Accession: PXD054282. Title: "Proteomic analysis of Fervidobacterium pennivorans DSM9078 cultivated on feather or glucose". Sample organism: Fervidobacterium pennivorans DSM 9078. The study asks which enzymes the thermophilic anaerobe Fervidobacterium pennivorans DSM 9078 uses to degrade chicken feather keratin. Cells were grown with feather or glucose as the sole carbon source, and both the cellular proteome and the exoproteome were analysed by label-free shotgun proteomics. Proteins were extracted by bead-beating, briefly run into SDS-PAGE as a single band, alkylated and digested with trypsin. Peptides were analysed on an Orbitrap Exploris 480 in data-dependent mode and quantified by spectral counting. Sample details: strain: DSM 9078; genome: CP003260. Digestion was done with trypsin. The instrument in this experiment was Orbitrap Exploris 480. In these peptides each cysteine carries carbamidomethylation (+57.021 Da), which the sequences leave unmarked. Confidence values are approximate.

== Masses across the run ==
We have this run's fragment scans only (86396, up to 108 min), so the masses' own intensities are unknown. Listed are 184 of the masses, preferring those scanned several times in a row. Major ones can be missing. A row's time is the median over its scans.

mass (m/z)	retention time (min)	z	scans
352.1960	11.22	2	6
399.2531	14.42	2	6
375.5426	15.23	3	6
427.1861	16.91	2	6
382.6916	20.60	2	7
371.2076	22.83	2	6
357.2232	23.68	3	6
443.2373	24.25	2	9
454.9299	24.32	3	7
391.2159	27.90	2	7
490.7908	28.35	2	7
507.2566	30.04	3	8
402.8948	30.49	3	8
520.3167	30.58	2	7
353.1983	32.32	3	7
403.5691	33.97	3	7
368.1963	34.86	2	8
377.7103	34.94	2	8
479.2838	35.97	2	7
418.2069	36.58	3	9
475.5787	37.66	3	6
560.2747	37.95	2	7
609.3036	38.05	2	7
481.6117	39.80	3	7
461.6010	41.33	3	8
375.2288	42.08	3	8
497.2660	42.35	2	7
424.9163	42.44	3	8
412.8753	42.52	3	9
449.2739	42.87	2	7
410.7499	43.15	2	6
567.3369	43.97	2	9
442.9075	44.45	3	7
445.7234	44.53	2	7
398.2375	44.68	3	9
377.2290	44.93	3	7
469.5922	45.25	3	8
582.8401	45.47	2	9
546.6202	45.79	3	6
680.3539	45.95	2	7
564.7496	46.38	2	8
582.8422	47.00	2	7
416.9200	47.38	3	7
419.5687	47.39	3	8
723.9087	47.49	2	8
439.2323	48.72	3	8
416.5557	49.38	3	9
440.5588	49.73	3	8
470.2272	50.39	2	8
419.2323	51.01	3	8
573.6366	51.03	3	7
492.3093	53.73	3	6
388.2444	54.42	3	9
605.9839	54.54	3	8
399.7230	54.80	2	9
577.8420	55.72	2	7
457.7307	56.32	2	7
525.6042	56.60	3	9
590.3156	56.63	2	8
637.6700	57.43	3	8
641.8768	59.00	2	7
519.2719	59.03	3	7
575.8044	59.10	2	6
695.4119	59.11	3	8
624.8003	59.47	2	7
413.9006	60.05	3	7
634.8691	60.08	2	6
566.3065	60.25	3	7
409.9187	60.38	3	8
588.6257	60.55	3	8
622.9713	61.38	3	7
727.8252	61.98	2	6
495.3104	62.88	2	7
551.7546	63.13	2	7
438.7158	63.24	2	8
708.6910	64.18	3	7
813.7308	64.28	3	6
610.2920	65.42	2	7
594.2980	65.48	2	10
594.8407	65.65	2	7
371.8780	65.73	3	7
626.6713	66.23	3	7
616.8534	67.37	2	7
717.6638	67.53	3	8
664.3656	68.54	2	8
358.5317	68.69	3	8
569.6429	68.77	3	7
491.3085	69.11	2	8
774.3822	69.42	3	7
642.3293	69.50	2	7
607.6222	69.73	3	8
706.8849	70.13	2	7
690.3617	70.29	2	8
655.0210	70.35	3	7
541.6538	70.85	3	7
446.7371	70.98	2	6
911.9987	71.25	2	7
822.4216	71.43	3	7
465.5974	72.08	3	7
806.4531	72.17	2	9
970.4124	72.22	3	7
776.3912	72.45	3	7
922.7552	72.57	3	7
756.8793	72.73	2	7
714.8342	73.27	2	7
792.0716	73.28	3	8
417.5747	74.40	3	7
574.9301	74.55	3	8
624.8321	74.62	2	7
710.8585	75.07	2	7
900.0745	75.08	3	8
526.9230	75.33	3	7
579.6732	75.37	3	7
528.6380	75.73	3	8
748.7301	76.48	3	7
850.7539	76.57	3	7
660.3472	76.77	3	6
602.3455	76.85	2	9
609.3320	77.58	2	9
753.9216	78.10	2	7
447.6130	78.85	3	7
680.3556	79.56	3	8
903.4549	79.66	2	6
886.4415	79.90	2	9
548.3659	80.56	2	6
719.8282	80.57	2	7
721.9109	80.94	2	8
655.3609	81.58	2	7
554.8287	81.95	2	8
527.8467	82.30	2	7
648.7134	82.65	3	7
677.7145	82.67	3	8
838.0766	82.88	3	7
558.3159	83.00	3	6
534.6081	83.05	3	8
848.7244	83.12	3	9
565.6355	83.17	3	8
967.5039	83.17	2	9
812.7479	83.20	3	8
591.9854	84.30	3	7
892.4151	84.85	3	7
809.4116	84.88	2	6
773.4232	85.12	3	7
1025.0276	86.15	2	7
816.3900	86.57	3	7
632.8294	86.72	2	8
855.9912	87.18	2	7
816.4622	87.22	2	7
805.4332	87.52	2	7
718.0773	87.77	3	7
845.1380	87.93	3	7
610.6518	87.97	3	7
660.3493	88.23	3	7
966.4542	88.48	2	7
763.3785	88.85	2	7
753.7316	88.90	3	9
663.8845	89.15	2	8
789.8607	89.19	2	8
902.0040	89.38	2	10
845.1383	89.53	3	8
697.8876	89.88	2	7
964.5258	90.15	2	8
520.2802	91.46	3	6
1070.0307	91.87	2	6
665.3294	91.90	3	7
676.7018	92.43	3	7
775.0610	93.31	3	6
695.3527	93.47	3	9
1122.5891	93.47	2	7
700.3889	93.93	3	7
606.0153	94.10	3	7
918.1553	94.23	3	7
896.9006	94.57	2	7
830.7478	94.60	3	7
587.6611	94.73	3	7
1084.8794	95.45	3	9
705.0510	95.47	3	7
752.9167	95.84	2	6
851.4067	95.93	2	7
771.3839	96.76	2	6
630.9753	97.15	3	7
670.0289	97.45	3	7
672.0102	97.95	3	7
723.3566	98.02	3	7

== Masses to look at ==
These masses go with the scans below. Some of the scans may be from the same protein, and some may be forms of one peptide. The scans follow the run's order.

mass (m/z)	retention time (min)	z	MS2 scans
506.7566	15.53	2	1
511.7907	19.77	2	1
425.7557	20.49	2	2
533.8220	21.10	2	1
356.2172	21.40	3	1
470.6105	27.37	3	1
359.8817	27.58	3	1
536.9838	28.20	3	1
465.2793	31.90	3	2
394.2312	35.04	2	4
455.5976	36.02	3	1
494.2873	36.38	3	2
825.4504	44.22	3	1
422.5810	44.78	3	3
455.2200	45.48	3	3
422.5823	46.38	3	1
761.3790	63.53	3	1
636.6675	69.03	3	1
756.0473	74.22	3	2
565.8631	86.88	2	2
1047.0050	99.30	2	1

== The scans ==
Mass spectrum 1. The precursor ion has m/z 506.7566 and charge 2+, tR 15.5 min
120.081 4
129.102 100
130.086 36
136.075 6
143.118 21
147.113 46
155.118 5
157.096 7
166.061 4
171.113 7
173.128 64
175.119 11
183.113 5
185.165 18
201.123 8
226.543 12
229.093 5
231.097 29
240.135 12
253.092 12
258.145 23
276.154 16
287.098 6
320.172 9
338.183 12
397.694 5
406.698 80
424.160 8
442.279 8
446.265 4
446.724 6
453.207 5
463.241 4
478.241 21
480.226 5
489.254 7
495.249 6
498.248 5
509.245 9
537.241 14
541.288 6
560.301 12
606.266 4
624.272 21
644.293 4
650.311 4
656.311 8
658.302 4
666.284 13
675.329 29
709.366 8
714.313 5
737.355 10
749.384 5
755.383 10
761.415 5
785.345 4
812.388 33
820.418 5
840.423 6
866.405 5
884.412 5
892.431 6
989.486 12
Interpretation: SLHDNGIEK
Conf.: almost certain
Next best: nothing close
Source protein: Fe-dependent oxidoreductase, alcohol dehydrogenase (Ferpe_1959, H9UER4)
Matched peaks: 129.102 = y1-H2O; 130.086 = y1-NH3; 143.118 = GI-CO internal; 147.113 = y1; 171.113 = GI internal; 173.128 = a2; 183.113 = b2-H2O; 201.123 = b2; 253.092 = HD internal; 258.145 = y2-H2O; 276.154 = y2; 287.098 = DNG internal; 320.172 = b3-H2O; 338.183 = b3; 397.694 = y7-H2O^2+; 406.698 = y7^2+; 424.160 = HDNG internal; 446.265 = y4; 453.207 = b4; 463.241 = y8^2+; 498.248 = parent-NH3^2+; 560.301 = y5; 606.266 = b6-H2O; 624.272 = b6; 658.302 = y6-NH3; 675.329 = y6; 709.366 = a7; 737.355 = b7; 812.388 = y7; 866.405 = b8

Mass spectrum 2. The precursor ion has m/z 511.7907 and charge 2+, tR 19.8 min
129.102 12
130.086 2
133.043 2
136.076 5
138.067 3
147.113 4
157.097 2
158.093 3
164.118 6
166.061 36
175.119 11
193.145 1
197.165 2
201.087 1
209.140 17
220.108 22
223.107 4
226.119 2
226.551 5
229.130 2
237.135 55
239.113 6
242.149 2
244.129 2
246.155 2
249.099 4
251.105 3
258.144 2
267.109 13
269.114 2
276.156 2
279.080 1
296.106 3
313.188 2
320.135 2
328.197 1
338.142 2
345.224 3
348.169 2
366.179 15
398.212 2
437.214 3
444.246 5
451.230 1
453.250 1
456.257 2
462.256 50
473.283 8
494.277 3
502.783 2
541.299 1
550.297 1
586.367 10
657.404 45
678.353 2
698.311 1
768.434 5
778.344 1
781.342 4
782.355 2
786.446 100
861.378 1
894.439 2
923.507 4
Interpretation: VHEAIQVAR
Conf.: almost certain
Next best: nothing close
Source protein: Fe-dependent oxidoreductase, alcohol dehydrogenase (Ferpe_1959, H9UER4)
Matched peaks: 158.093 = y1-NH3; 175.119 = y1; 201.087 = EA internal; 209.140 = a2; 229.130 = y2-NH3; 237.135 = b2; 239.113 = HE-CO internal; 242.149 = IQ internal; 246.155 = y2; 249.099 = HE-H2O internal; 267.109 = HE internal; 313.188 = AIQ internal; 328.197 = y3-NH3; 345.224 = y3; 348.169 = b3-H2O; 366.179 = b3; 437.214 = b4; 451.230 = HEAI internal; 453.250 = y8-H2O^2+; 456.257 = y4-NH3; 462.256 = y8^2+; 473.283 = y4; 502.783 = parent-H2O^2+; 550.297 = b5; 586.367 = y5; 657.404 = y6; 678.353 = b6; 768.434 = y7-H2O; 786.446 = y7; 923.507 = y8

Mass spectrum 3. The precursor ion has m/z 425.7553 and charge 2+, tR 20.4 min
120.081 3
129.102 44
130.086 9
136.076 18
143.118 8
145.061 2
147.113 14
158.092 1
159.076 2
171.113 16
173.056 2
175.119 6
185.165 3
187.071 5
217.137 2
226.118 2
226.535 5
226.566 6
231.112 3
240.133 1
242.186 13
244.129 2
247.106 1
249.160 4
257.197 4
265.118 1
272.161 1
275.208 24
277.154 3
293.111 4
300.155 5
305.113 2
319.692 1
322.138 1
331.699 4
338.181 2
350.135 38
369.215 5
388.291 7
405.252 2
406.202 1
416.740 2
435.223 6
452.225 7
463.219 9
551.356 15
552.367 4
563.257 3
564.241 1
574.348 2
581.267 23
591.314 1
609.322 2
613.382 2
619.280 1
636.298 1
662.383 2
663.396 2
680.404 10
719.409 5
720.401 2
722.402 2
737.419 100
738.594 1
Interpretation: IGEYLKK
Conf.: almost certain
Next best: nothing close
Source protein: Fe-dependent oxidoreductase, alcohol dehydrogenase (Ferpe_1959, H9UER4)
Matched peaks: 129.102 = y1-H2O; 130.086 = y1-NH3; 136.076 = imm(Y); 143.118 = a2; 147.113 = y1; 159.076 = GE-CO internal; 171.113 = b2; 187.071 = GE internal; 242.186 = LK internal; 249.160 = YL-CO internal; 257.197 = y2-H2O; 265.118 = EY-CO internal; 272.161 = a3; 275.208 = y2; 277.154 = YL internal; 293.111 = EY internal; 300.155 = b3; 331.699 = y5-H2O^2+; 350.135 = GEY internal; 369.215 = y6^2+; 388.291 = y3; 405.252 = YLK internal; 435.223 = a4; 463.219 = b4; 551.356 = y4; 662.383 = y5-H2O; 680.404 = y5; 719.409 = y6-H2O; 737.419 = y6

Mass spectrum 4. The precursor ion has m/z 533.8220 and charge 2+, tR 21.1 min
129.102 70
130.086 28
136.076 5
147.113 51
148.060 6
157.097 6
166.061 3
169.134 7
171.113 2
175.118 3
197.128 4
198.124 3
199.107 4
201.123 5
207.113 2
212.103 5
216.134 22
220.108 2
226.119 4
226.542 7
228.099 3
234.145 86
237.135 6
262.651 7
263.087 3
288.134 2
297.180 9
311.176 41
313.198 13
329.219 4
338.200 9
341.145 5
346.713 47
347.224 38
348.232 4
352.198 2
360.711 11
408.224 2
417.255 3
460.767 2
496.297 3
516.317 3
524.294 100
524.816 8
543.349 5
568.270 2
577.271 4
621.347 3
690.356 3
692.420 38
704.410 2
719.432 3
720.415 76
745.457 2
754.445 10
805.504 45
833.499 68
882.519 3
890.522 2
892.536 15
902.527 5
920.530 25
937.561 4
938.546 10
Interpretation: GVRPNPVLSK
Conf.: almost certain
Next best: nothing close
Source protein: Fe-dependent oxidoreductase, alcohol dehydrogenase (Ferpe_1959, H9UER4)
Matched peaks: 129.102 = a2; 130.086 = y1-NH3; 147.113 = y1; 157.097 = b2; 169.134 = PV-CO internal; 197.128 = PV internal; 201.123 = LS internal; 212.103 = PN internal; 216.134 = y2-H2O; 234.145 = y2; 262.651 = b5^2+; 311.176 = b6^2+; 313.198 = b3; 329.219 = y3-H2O; 352.198 = b7-NH3^2+; 360.711 = b7^2+; 408.224 = PNPV internal; 417.255 = b8^2+; 460.767 = b9^2+; 496.297 = a5; 524.294 = b5; 524.816 = parent-H2O^2+; 543.349 = y5; 621.347 = b6; 692.420 = a7; 720.415 = b7; 754.445 = y7; 805.504 = a8; 833.499 = b8; 892.536 = y8-H2O; 902.527 = b9-H2O; 920.530 = b9

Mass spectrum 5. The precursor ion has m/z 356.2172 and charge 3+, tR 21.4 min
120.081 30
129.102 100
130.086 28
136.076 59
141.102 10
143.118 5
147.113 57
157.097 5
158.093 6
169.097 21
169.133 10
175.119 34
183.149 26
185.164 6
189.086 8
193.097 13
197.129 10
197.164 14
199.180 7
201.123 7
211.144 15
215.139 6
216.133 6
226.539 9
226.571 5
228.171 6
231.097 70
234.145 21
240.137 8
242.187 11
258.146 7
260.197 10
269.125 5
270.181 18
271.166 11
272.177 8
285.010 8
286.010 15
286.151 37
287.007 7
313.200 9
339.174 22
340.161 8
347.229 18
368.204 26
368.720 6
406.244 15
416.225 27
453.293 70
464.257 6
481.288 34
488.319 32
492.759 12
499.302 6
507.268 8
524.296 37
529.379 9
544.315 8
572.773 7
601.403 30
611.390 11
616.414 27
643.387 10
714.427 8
Same neutral mass as scan 4, in a different charge state and at about the same time. Shared peaks include that scan's b2, b3, b5, y1 and y2.
Interpretation: GVRPNPVLSK
Conf.: almost certain
Next best: nothing close
Source protein: Fe-dependent oxidoreductase, alcohol dehydrogenase (Ferpe_1959, H9UER4)
Matched peaks: 129.102 = a2; 130.086 = y1-NH3; 147.113 = y1; 157.097 = b2; 215.139 = y4-NH3^2+; 216.133 = y2-H2O; 234.145 = y2; 272.177 = y5^2+; 313.200 = b3; 347.229 = y3; 368.204 = RPN internal; 368.720 = y7-H2O^2+; 507.268 = b5-NH3; 524.296 = b5

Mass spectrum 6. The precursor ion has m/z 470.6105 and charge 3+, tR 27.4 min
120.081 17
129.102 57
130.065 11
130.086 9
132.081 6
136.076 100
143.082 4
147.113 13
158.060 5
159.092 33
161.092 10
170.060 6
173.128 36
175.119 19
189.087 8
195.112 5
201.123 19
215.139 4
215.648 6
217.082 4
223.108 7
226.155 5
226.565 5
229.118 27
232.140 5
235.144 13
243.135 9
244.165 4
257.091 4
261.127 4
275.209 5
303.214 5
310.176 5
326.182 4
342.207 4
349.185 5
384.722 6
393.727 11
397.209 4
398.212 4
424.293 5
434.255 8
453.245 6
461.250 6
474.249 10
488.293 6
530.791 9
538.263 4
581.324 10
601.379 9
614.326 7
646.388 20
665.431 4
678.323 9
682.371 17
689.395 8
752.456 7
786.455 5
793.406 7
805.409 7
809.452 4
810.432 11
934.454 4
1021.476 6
Interpretation: KVLM(ox)LYGGGSIKK
Conf.: highly likely
Next best: nothing close
Source protein: Fe-dependent oxidoreductase, alcohol dehydrogenase (Ferpe_1959, H9UER4)
Matched peaks: 129.102 = y1-H2O; 130.086 = y1-NH3; 136.076 = imm(Y); 147.113 = y1; 275.209 = y2; 424.293 = b4-CH4SO; 488.293 = b4; 601.379 = b5; 646.388 = y7; 809.452 = y8

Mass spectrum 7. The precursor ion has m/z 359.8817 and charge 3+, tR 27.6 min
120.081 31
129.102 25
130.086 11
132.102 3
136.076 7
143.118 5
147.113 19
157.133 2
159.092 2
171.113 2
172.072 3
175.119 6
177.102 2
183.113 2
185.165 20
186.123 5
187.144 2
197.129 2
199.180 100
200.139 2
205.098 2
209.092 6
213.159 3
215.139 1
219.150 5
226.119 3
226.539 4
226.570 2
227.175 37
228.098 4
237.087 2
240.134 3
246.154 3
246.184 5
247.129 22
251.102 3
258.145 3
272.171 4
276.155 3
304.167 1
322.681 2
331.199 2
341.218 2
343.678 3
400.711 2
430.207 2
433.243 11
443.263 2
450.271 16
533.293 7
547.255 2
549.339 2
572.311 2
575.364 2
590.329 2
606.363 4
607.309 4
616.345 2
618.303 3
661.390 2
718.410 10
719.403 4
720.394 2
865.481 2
Interpretation: LVFGKGTVEK
Conf.: almost certain
Next best: nothing close
Source protein: Fe-dependent oxidoreductase, alcohol dehydrogenase (Ferpe_1959, H9UER4)
Matched peaks: 120.081 = imm(F); 129.102 = y1-H2O; 130.086 = y1-NH3; 147.113 = y1; 185.165 = a2; 213.159 = b2; 258.145 = y2-H2O; 276.155 = y2; 304.167 = VFG internal; 322.681 = y6-NH3^2+; 331.199 = y6^2+; 433.243 = y8^2+; 533.293 = y5; 661.390 = y6; 718.410 = y7; 865.481 = y8

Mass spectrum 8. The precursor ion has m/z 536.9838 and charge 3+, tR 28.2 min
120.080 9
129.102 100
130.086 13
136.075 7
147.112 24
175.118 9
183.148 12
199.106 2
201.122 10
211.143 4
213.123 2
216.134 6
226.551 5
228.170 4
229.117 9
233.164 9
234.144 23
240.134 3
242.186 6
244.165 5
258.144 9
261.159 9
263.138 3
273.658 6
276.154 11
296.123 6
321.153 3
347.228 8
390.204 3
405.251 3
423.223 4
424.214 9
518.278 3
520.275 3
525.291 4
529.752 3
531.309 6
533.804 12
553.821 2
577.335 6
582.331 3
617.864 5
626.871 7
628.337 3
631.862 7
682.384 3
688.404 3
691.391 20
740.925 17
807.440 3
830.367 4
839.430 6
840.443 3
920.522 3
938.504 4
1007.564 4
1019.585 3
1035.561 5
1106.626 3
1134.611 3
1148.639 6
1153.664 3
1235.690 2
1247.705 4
Compared with scan 5, the neutral mass is about 542.30 Da heavier. Recurring here: that scan's y1, y2 and y3.
Interpretation: KVEVSGVRPNPVLSK
Conf.: almost certain
Next best: nothing close
Source protein: Fe-dependent oxidoreductase, alcohol dehydrogenase (Ferpe_1959, H9UER4)
Matched peaks: 129.102 = y1-H2O; 130.086 = y1-NH3; 147.112 = y1; 211.143 = b2-NH3; 216.134 = y2-H2O; 228.170 = b2; 234.144 = y2; 347.228 = y3; 525.291 = b10-NH3^2+; 531.309 = parent-NH3^3+; 533.804 = b10^2+; 577.335 = y11^2+; 582.331 = b11^2+; 617.864 = y12-H2O^2+; 626.871 = y12^2+; 631.862 = b12^2+; 688.404 = b13^2+; 691.391 = y13^2+; 740.925 = y14^2+; 1153.664 = y11

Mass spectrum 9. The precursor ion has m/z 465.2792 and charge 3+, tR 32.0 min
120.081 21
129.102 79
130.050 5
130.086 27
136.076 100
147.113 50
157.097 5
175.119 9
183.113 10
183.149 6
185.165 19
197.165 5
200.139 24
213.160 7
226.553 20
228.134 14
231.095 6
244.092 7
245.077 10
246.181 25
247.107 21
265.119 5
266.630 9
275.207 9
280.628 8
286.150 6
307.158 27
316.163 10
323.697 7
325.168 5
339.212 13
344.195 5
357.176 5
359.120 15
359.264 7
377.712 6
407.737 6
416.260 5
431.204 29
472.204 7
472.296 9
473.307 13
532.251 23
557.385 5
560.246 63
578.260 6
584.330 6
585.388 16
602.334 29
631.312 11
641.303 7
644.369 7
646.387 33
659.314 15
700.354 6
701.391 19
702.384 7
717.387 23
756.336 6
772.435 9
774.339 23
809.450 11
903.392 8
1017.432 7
Compared with scan 6, this peptide measures about 15.99 Da lighter. The peaks in common include scan 6's y1, y2, y7 and y8. Moved by the same mass: scan 6's b4 to 472.296.
Interpretation: KVLMLYGGGSIKK
Conf.: highly likely
Next best: nothing close
Source protein: Fe-dependent oxidoreductase, alcohol dehydrogenase (Ferpe_1959, H9UER4)
Matched peaks: 129.102 = y1-H2O; 130.086 = y1-NH3; 136.076 = imm(Y); 147.113 = y1; 228.134 = b4-NH3^2+; 275.207 = y2; 323.697 = y7^2+; 472.296 = b4; 646.387 = y7; 809.450 = y8

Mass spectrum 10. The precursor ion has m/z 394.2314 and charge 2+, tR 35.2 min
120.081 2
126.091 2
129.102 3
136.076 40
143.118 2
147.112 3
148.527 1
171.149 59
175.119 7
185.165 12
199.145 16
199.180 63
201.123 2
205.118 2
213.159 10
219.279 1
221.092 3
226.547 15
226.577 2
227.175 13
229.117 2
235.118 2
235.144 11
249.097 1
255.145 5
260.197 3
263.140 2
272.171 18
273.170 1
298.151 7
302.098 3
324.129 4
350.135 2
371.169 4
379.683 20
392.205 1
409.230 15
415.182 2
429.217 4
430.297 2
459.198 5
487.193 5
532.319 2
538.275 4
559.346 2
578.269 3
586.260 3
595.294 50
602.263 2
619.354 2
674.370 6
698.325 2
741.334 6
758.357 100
Interpretation: IDEGIIK
Conf.: highly likely
Next best: nothing close
Source protein: Fe-dependent oxidoreductase, alcohol dehydrogenase (Ferpe_1959, H9UER4)
Matched peaks: 129.102 = y1-H2O; 147.112 = y1; 201.123 = a2; 229.117 = b2; 260.197 = y2; 415.182 = b4; 430.297 = y4; 559.346 = y5; 674.370 = y6
Likely co-fragmented peptide: LIVVYGEHPR, charge 3, m/z 394.89; its peaks: 175.119 = y1; 227.175 = b2; 272.171 = y2; 409.230 = y3; 538.275 = y4; 595.294 = y5; 758.357 = y6

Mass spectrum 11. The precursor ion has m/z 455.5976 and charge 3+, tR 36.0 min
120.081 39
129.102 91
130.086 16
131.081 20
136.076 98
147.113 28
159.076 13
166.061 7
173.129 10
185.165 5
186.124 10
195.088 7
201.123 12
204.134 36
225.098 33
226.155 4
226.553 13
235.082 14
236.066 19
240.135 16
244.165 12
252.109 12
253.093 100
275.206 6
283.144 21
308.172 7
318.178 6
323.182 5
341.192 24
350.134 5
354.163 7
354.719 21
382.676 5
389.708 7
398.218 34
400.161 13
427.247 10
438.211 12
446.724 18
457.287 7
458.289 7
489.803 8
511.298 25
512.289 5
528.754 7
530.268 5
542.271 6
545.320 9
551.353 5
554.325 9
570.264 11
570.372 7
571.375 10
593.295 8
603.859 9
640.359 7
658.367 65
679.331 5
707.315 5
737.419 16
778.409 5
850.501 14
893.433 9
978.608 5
Compared with scan 3, the neutral mass is about 514.27 Da heavier. Shared peaks include scan 3's y1, y2, y4 and y6.
Interpretation: GTVEKIGEYLKK
Conf.: almost certain
Next best: nothing close
Source protein: Fe-dependent oxidoreductase, alcohol dehydrogenase (Ferpe_1959, H9UER4)
Matched peaks: 129.102 = y1-H2O; 130.086 = y1-NH3; 131.081 = a2; 136.076 = imm(Y); 147.113 = y1; 159.076 = b2; 240.135 = b3-H2O; 275.206 = y2; 350.134 = GEY internal; 489.803 = y8^2+; 545.320 = y9-H2O^2+; 551.353 = y4; 554.325 = y9^2+; 603.859 = y10^2+; 737.419 = y6; 850.501 = y7; 978.608 = y8

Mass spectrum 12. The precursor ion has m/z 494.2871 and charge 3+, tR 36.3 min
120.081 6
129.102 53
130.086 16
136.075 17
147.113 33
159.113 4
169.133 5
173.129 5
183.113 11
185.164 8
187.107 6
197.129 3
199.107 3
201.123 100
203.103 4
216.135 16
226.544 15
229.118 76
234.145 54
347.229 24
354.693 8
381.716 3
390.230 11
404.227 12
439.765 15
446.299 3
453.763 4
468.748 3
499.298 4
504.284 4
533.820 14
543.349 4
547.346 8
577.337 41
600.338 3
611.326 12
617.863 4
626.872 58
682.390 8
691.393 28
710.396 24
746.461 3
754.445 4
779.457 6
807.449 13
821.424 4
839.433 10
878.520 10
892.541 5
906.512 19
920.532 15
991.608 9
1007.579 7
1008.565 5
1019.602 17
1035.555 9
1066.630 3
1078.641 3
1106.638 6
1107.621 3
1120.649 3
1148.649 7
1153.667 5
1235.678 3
Against scan 8, the neutral mass is about 128.09 Da lighter. Shared peaks include scan 8's y1, y2, y3, y11, y11^2+, y12^2+ and y13^2+.
Interpretation: VEVSGVRPNPVLSK
Conf.: almost certain
Next best: nothing close
Source protein: Fe-dependent oxidoreductase, alcohol dehydrogenase (Ferpe_1959, H9UER4)
Matched peaks: 129.102 = y1-H2O; 130.086 = y1-NH3; 147.113 = y1; 159.113 = VS-CO internal; 169.133 = PV-CO internal; 187.107 = VS internal; 197.129 = PV internal; 201.123 = a2; 216.135 = y2-H2O; 229.118 = b2; 234.145 = y2; 347.229 = y3; 446.299 = y4; 533.820 = y10^2+; 543.349 = y5; 577.337 = y11^2+; 617.863 = y12-H2O^2+; 626.872 = y12^2+; 682.390 = y13-H2O^2+; 691.393 = y13^2+; 754.445 = y7; 892.541 = y8-H2O; 991.608 = y9-H2O; 1035.555 = b10; 1066.630 = y10; 1153.667 = y11

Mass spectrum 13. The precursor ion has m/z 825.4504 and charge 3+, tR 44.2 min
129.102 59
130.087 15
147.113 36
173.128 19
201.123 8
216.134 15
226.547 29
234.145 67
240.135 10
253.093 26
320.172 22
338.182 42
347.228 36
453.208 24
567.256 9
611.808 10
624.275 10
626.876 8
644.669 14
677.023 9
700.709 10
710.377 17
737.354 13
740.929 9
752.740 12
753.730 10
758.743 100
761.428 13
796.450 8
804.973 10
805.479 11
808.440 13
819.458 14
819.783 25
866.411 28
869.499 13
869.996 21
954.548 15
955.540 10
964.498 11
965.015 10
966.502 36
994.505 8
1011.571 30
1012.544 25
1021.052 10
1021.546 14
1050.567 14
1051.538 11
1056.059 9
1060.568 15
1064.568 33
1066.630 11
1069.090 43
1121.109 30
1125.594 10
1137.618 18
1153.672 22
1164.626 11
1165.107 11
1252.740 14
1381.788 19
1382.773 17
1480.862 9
Compared with scan 8, this peptide measures about 865.40 Da heavier. The peaks in common include that scan's y1, y2, y3, y11, y12^2+ and y14^2+. Shifted by that mass, divided by the ion's charge: that scan's b10^2+ to 966.502 (b18^2+ here), b12^2+ to 1064.568 (b20^2+ here), b13^2+ to 1121.109 (b21^2+ here).
Interpretation: SLHDNGIEKVEVSGVRPNPVLSK
Conf.: almost certain
Next best: nothing close
Source protein: Fe-dependent oxidoreductase, alcohol dehydrogenase (Ferpe_1959, H9UER4)
Matched peaks: 129.102 = y1-H2O; 130.087 = y1-NH3; 147.113 = y1; 173.128 = a2; 201.123 = b2; 216.134 = y2-H2O; 234.145 = y2; 253.093 = HD internal; 320.172 = b3-H2O; 338.182 = b3; 347.228 = y3; 453.208 = b4; 567.256 = b5; 611.808 = b11^2+; 624.275 = b6; 626.876 = y12^2+; 737.354 = b7; 740.929 = y14^2+; 758.743 = y21^3+; 796.450 = y15-NH3^2+; 804.973 = y15^2+; 805.479 = y15^2+ iso1; 819.458 = parent-H2O^3+; 819.783 = parent-NH3^3+; 866.411 = b8; 869.499 = y16^2+; 869.996 = y16^2+ iso1; 954.548 = y18^2+; 966.502 = b18^2+; 994.505 = b9; 1011.571 = y19^2+; 1056.059 = b20-NH3^2+; 1060.568 = y20-NH3^2+; 1064.568 = b20^2+; 1066.630 = y10; 1069.090 = y20^2+; 1121.109 = b21^2+; 1137.618 = y21^2+; 1153.672 = y11; 1164.626 = b22^2+; 1252.740 = y12; 1381.788 = y13; 1480.862 = y14

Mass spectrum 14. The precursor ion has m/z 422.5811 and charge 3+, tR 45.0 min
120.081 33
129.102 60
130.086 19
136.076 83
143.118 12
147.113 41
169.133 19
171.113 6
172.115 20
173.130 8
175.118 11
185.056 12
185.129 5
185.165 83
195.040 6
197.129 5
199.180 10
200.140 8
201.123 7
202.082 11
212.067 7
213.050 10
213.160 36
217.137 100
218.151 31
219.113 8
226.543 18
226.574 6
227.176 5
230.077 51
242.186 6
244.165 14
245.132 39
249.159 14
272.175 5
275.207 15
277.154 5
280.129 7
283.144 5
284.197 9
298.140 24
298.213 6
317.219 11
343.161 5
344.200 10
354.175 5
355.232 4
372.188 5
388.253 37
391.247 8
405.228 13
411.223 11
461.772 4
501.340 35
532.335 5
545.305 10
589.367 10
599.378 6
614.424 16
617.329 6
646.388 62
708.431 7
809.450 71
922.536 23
Against scan 9, the neutral mass is about 128.09 Da lighter. Shared peaks include that scan's y1, y2, y7 and y8. Shifted by that mass: scan 9's b4 to 344.200 (b3 here).
Interpretation: VLMLYGGGSIKK
Conf.: almost certain
Next best: nothing close
Source protein: Fe-dependent oxidoreductase, alcohol dehydrogenase (Ferpe_1959, H9UER4)
Matched peaks: 129.102 = y1-H2O; 130.086 = y1-NH3; 136.076 = imm(Y); 147.113 = y1; 185.165 = a2; 202.082 = GGS internal; 213.160 = b2; 275.207 = y2; 344.200 = b3; 405.228 = y8^2+; 461.772 = y9^2+; 589.367 = y6; 646.388 = y7; 809.450 = y8; 922.536 = y9
Likely co-fragmented peptide: DNILAVAK, charge 2, m/z 422.25; its peaks: 218.151 = y2; 230.077 = b2; 317.219 = y3; 343.161 = b3; 388.253 = y4; 501.340 = y5; 614.424 = y6

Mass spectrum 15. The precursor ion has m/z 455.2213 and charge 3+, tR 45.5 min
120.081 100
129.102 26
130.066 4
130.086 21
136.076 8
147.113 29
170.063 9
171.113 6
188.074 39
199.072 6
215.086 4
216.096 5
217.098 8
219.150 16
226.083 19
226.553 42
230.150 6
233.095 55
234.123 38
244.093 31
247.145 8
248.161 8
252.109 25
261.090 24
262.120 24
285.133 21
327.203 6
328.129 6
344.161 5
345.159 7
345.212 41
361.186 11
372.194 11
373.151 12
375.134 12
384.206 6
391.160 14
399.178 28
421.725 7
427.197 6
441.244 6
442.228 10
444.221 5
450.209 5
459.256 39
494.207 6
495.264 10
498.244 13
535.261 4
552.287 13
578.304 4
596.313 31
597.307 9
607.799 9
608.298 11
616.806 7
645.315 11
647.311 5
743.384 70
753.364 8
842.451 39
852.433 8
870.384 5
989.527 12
Interpretation: MENFVFHNPTK
Conf.: almost certain
Next best: nothing close
Source protein: Fe-dependent oxidoreductase, alcohol dehydrogenase (Ferpe_1959, H9UER4)
Matched peaks: 120.081 = imm(F); 129.102 = y1-H2O; 130.086 = y1-NH3; 147.113 = y1; 216.096 = EN-CO internal; 219.150 = FV-CO internal; 226.083 = EN-H2O internal; 230.150 = y2-H2O; 233.095 = a2; 234.123 = NF-CO internal; 244.093 = EN internal; 247.145 = FV internal; 248.161 = y2; 252.109 = HN internal; 261.090 = b2; 262.120 = NF internal; 285.133 = FH internal; 327.203 = y3-H2O; 345.212 = y3; 361.186 = NFV internal; 372.194 = y6^2+; 373.151 = ENF-H2O internal; 375.134 = b3; 384.206 = VFH internal; 391.160 = ENF internal; 399.178 = FHN internal; 421.725 = y7^2+; 441.244 = y4-H2O; 442.228 = y4-NH3; 450.209 = HNPT internal; 459.256 = y4; 495.264 = y8^2+; 498.244 = VFHN internal; 552.287 = y9^2+; 578.304 = y5-H2O; 596.313 = y5; 607.799 = y10-H2O^2+; 608.298 = y10-NH3^2+; 616.806 = y10^2+; 743.384 = y6; 842.451 = y7; 989.527 = y8

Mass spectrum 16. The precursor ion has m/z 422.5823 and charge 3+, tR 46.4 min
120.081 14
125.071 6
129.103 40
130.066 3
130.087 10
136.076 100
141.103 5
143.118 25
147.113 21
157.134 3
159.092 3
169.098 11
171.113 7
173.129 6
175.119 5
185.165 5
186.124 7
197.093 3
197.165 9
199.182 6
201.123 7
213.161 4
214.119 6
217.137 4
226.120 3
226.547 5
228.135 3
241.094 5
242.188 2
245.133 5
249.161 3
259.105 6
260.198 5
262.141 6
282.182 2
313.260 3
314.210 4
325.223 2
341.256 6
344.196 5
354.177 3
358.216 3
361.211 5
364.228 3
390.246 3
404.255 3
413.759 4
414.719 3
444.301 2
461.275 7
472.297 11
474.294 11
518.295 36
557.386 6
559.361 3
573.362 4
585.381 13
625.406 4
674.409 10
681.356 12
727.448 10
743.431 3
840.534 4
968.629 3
Compared with scan 9, the neutral mass is about 128.09 Da lighter. Recurring here: scan 9's b4 and y1. Moved by the same mass: that scan's y7 to 518.295 (y6 here), y8 to 681.356 (y7 here).
Interpretation: KVLMLYGGGSIK
Conf.: almost certain
Next best: nothing close
Source protein: Fe-dependent oxidoreductase, alcohol dehydrogenase (Ferpe_1959, H9UER4)
Matched peaks: 129.103 = y1-H2O; 130.087 = y1-NH3; 136.076 = imm(Y); 147.113 = y1; 173.129 = SI-CO internal; 185.165 = VL-CO internal; 201.123 = SI internal; 213.161 = VL internal; 217.137 = LM-CO internal; 242.188 = y2-H2O; 245.133 = LM internal; 259.105 = GGGS internal; 260.198 = y2; 313.260 = a3; 341.256 = b3; 358.216 = LML internal; 404.255 = y4; 444.301 = a4; 461.275 = y5; 472.297 = b4; 518.295 = y6; 557.386 = a5; 585.381 = b5; 681.356 = y7

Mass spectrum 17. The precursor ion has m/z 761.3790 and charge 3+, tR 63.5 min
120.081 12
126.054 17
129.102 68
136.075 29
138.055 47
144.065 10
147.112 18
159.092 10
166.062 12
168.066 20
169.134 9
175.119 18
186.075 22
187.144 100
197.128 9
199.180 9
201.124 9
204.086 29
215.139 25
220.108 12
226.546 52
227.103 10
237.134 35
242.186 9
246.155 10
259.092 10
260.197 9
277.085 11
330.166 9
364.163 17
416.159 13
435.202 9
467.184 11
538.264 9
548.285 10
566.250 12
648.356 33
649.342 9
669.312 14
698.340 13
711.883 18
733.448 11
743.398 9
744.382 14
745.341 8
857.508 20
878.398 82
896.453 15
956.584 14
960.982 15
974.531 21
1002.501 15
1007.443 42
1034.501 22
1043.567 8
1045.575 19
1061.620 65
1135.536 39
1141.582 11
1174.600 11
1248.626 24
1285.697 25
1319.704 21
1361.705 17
Interpretation: TLM(ox)ETTEVILKEPENYEAR
Conf.: about even
Next best: TLM(ox)ETTEVLLKEPENYEAR [about even]
Source protein: Fe-dependent oxidoreductase, alcohol dehydrogenase (Ferpe_1959, H9UER4)
Matched peaks (top candidate): 136.075 = imm(Y); 175.119 = y1; 187.144 = a2; 197.128 = b2-H2O; 215.139 = b2; 246.155 = y2; 330.166 = TEV internal; 538.264 = y4; 878.398 = y7; 896.453 = y15^2+; 960.982 = y16^2+; 1007.443 = y8; 1034.501 = b9; 1135.536 = y9; 1248.626 = y10; 1361.705 = y11

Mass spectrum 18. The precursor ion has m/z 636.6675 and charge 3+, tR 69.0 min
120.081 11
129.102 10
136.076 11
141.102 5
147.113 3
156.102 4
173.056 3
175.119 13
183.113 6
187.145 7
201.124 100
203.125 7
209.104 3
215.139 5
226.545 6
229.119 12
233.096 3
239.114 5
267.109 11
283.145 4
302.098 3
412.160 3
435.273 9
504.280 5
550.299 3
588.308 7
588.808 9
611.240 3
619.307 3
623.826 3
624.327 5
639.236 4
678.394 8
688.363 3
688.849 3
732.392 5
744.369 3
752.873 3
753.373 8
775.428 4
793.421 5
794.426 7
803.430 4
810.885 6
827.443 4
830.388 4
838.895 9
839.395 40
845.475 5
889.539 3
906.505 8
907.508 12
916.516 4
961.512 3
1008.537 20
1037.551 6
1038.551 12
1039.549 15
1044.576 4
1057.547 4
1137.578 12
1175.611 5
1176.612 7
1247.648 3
Interpretation: MENFVFHNPTKLVFGK
Conf.: less likely
Next best: nothing close
Source protein: Fe-dependent oxidoreductase, alcohol dehydrogenase (Ferpe_1959, H9UER4), if the peptide is right
Matched peaks: 120.081 = imm(F); 129.102 = y1-H2O; 147.113 = y1; 233.096 = a2; 889.539 = y8
Likely co-fragmented peptide: DLGDEEAHMLDKDFIR, charge 3, m/z 635.30; its peaks: 175.119 = y1; 229.119 = b2; 435.273 = y3; 550.299 = y4; 678.394 = y5; 793.421 = y6; 906.505 = y7; 1037.551 = y8

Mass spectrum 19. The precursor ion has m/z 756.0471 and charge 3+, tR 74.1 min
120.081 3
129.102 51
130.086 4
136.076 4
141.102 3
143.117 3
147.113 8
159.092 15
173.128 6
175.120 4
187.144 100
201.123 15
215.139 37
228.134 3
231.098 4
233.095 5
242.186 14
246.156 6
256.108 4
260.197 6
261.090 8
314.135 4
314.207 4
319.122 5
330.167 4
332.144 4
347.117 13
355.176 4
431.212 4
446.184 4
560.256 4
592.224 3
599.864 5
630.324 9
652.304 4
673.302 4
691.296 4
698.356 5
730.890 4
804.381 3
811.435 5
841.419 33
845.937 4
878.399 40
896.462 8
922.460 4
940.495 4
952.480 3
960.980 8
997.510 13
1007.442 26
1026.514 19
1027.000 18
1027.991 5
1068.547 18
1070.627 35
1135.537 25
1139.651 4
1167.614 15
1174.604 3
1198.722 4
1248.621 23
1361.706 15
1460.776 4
Interpretation: TLMETTEVILKEPENYEAR
Conf.: about even
Next best: TLMETTEVLLKEPENYEAR [about even]
Source protein: Fe-dependent oxidoreductase, alcohol dehydrogenase (Ferpe_1959, H9UER4)
Matched peaks (top candidate): 136.076 = imm(Y); 175.120 = y1; 187.144 = a2; 215.139 = b2; 231.098 = ET internal; 233.095 = ME-CO internal; 242.186 = LK internal; 246.156 = y2; 261.090 = ME internal; 314.135 = ETT-H2O internal; 330.167 = TEV internal; 332.144 = ETT internal; 431.212 = TTEV internal; 652.304 = y5; 730.890 = y12^2+; 845.937 = y14^2+; 878.399 = y7; 896.462 = y15^2+; 960.980 = y16^2+; 1007.442 = y8; 1135.537 = y9; 1248.621 = y10; 1361.706 = y11; 1460.776 = y12

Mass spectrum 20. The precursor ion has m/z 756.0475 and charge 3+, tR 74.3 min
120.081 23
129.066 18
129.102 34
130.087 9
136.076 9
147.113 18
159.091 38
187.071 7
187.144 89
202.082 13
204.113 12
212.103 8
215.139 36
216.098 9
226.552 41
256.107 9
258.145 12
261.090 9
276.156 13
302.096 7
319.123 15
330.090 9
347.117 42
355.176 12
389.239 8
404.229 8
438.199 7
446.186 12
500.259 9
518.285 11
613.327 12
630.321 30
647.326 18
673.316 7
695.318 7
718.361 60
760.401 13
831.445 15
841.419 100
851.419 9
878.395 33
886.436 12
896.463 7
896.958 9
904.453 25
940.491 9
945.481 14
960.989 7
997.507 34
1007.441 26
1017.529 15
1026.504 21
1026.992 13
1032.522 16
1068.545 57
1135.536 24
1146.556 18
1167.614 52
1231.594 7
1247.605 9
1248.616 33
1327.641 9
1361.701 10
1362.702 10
Interpretation: TLMETTEVILKEPENYEAR
Conf.: about even
Next best: TLMETTEVLLKEPENYEAR [about even]
Source protein: Fe-dependent oxidoreductase, alcohol dehydrogenase (Ferpe_1959, H9UER4)
Matched peaks (top candidate): 136.076 = imm(Y); 187.144 = a2; 215.139 = b2; 878.395 = y7; 896.463 = y15^2+; 896.958 = y15^2+ iso1; 960.989 = y16^2+; 1007.441 = y8; 1026.504 = y17^2+; 1135.536 = y9; 1231.594 = y10-NH3; 1248.616 = y10; 1361.701 = y11; 1362.702 = y11 iso1
Likely co-fragmented peptide: AGEGGKLFGSLTNSNIAEEIEK, charge 3, m/z 755.38; its peaks: 129.066 = b2; 147.113 = y1; 276.156 = y2; 389.239 = y3; 613.327 = b7; 647.326 = y5; 718.361 = y6; 760.401 = b8; 831.445 = y7; 904.453 = b10; 945.481 = y8; 1017.529 = b11; 1032.522 = y9; 1146.556 = y10; 1247.605 = y11

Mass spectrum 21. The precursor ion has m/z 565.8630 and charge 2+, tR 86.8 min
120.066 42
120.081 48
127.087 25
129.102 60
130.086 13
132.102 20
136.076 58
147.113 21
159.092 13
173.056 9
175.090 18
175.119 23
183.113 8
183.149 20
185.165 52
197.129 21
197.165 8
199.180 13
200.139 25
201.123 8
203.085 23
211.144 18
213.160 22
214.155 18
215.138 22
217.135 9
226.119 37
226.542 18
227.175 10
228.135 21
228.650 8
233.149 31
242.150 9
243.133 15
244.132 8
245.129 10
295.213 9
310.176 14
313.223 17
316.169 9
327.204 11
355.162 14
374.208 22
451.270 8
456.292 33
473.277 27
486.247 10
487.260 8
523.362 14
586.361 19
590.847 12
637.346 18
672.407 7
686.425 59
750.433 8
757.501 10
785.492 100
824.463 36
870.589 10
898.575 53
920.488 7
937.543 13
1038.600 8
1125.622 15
Interpretation: KALPLYVILT
Conf.: almost certain
Next best: nothing close
Source protein: Fe-dependent oxidoreductase, alcohol dehydrogenase (Ferpe_1959, H9UER4)
Matched peaks: 120.066 = y1; 136.076 = imm(Y); 183.113 = b2-NH3; 200.139 = b2; 215.138 = y2-H2O; 233.149 = y2; 295.213 = b3-H2O; 313.223 = b3; 374.208 = PLY internal; 473.277 = PLYV internal; 523.362 = b5; 586.361 = PLYVI internal; 686.425 = b6; 757.501 = a7; 785.492 = b7; 898.575 = b8

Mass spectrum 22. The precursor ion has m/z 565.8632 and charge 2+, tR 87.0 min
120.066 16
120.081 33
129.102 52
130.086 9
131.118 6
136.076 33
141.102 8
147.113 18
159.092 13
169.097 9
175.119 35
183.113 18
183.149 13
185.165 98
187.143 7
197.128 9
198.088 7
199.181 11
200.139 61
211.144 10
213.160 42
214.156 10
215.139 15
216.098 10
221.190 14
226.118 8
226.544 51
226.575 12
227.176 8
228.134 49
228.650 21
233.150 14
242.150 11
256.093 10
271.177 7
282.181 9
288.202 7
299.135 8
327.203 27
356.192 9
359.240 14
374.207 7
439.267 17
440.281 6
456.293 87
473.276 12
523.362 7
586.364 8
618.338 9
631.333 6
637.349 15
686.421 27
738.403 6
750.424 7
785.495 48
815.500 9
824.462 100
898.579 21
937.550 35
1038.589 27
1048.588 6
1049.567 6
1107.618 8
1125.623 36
Same precursor as scan 21 and at about the same time. Recurring here: that scan's b2, b5, b6, b7, b8, y1 and y2.
Interpretation: KALPLYVILT
Conf.: almost certain
Next best: nothing close
Source protein: Fe-dependent oxidoreductase, alcohol dehydrogenase (Ferpe_1959, H9UER4)
Matched peaks: 120.066 = y1; 136.076 = imm(Y); 183.113 = b2-NH3; 200.139 = b2; 215.139 = y2-H2O; 233.150 = y2; 523.362 = b5; 686.421 = b6; 785.495 = b7; 898.579 = b8

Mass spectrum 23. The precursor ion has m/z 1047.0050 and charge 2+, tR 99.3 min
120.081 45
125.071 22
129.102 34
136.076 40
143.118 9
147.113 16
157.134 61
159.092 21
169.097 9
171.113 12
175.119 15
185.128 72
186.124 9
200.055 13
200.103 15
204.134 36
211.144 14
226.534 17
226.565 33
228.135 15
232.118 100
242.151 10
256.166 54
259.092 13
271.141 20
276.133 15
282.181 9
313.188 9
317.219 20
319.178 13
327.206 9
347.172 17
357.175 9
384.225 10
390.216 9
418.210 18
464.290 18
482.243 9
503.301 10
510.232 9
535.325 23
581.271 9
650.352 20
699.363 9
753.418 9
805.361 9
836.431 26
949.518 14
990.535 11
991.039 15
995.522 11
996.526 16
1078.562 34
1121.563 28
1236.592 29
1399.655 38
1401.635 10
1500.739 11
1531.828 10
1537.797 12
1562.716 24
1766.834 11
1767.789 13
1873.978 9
Interpretation: AIAAGFYYDGDIWDAFIGK
Conf.: almost certain
Next best: nothing close
Source protein: Fe-dependent oxidoreductase, alcohol dehydrogenase (Ferpe_1959, H9UER4)
Matched peaks: 120.081 = imm(F); 129.102 = y1-H2O; 136.076 = imm(Y); 143.118 = IG-CO internal; 147.113 = y1; 157.134 = a2; 159.092 = imm(W); 171.113 = IG internal; 185.128 = b2; 186.124 = y2-H2O; 200.103 = AAG internal; 204.134 = y2; 256.166 = b3; 276.133 = AGF internal; 313.188 = IAAG internal; 317.219 = y3; 327.206 = b4; 347.172 = AAGF internal; 384.225 = b5; 464.290 = y4; 535.325 = y5; 650.352 = y6; 836.431 = y7; 949.518 = y8; 1121.563 = y10; 1236.592 = y11; 1399.655 = y12; 1562.716 = y13

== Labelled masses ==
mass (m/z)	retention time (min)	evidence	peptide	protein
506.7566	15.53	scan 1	SLHDNGIEK	Fe-dependent oxidoreductase, alcohol dehydrogenase (H9UER4)
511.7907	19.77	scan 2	VHEAIQVAR	Fe-dependent oxidoreductase, alcohol dehydrogenase (H9UER4)
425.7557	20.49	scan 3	IGEYLKK	Fe-dependent oxidoreductase, alcohol dehydrogenase (H9UER4)
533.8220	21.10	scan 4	GVRPNPVLSK	Fe-dependent oxidoreductase, alcohol dehydrogenase (H9UER4)
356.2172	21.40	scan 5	GVRPNPVLSK	Fe-dependent oxidoreductase, alcohol dehydrogenase (H9UER4)
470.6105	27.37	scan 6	KVLM(ox)LYGGGSIKK	Fe-dependent oxidoreductase, alcohol dehydrogenase (H9UER4)
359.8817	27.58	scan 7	LVFGKGTVEK	Fe-dependent oxidoreductase, alcohol dehydrogenase (H9UER4)
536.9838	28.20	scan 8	KVEVSGVRPNPVLSK	Fe-dependent oxidoreductase, alcohol dehydrogenase (H9UER4)
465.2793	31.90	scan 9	KVLMLYGGGSIKK	Fe-dependent oxidoreductase, alcohol dehydrogenase (H9UER4)
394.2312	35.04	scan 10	IDEGIIK	Fe-dependent oxidoreductase, alcohol dehydrogenase (H9UER4)
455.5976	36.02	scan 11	GTVEKIGEYLKK	Fe-dependent oxidoreductase, alcohol dehydrogenase (H9UER4)
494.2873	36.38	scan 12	VEVSGVRPNPVLSK	Fe-dependent oxidoreductase, alcohol dehydrogenase (H9UER4)
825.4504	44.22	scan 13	SLHDNGIEKVEVSGVRPNPVLSK	Fe-dependent oxidoreductase, alcohol dehydrogenase (H9UER4)
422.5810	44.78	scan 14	VLMLYGGGSIKK	Fe-dependent oxidoreductase, alcohol dehydrogenase (H9UER4)
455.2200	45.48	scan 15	MENFVFHNPTK	Fe-dependent oxidoreductase, alcohol dehydrogenase (H9UER4)
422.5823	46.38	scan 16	KVLMLYGGGSIK	Fe-dependent oxidoreductase, alcohol dehydrogenase (H9UER4)
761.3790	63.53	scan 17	TLM(ox)ETTEVILKEPENYEAR (I or L uncertain)	Fe-dependent oxidoreductase, alcohol dehydrogenase (H9UER4)
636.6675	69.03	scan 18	MENFVFHNPTKLVFGK (only a guess)	Fe-dependent oxidoreductase, alcohol dehydrogenase (H9UER4), if the peptide is right
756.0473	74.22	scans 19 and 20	TLMETTEVILKEPENYEAR (I or L uncertain)	Fe-dependent oxidoreductase, alcohol dehydrogenase (H9UER4)
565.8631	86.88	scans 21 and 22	KALPLYVILT	Fe-dependent oxidoreductase, alcohol dehydrogenase (H9UER4)
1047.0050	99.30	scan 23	AIAAGFYYDGDIWDAFIGK	Fe-dependent oxidoreductase, alcohol dehydrogenase (H9UER4)

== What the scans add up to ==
- Scans 1, 2, 3, 4, 5, 6, 7, 8, 9, 10, 11, 12, 13, 14, 15, 16, 17, 19, 20, 21, 22 and 23: 17 peptides of Fe-dependent oxidoreductase, alcohol dehydrogenase (Ferpe_1959, H9UER4). These scans cover residues 1-28, 33-45, 55-86, 107-125, 130-139 and 216-241 of its 385 residues. Scan 18 may belong here too.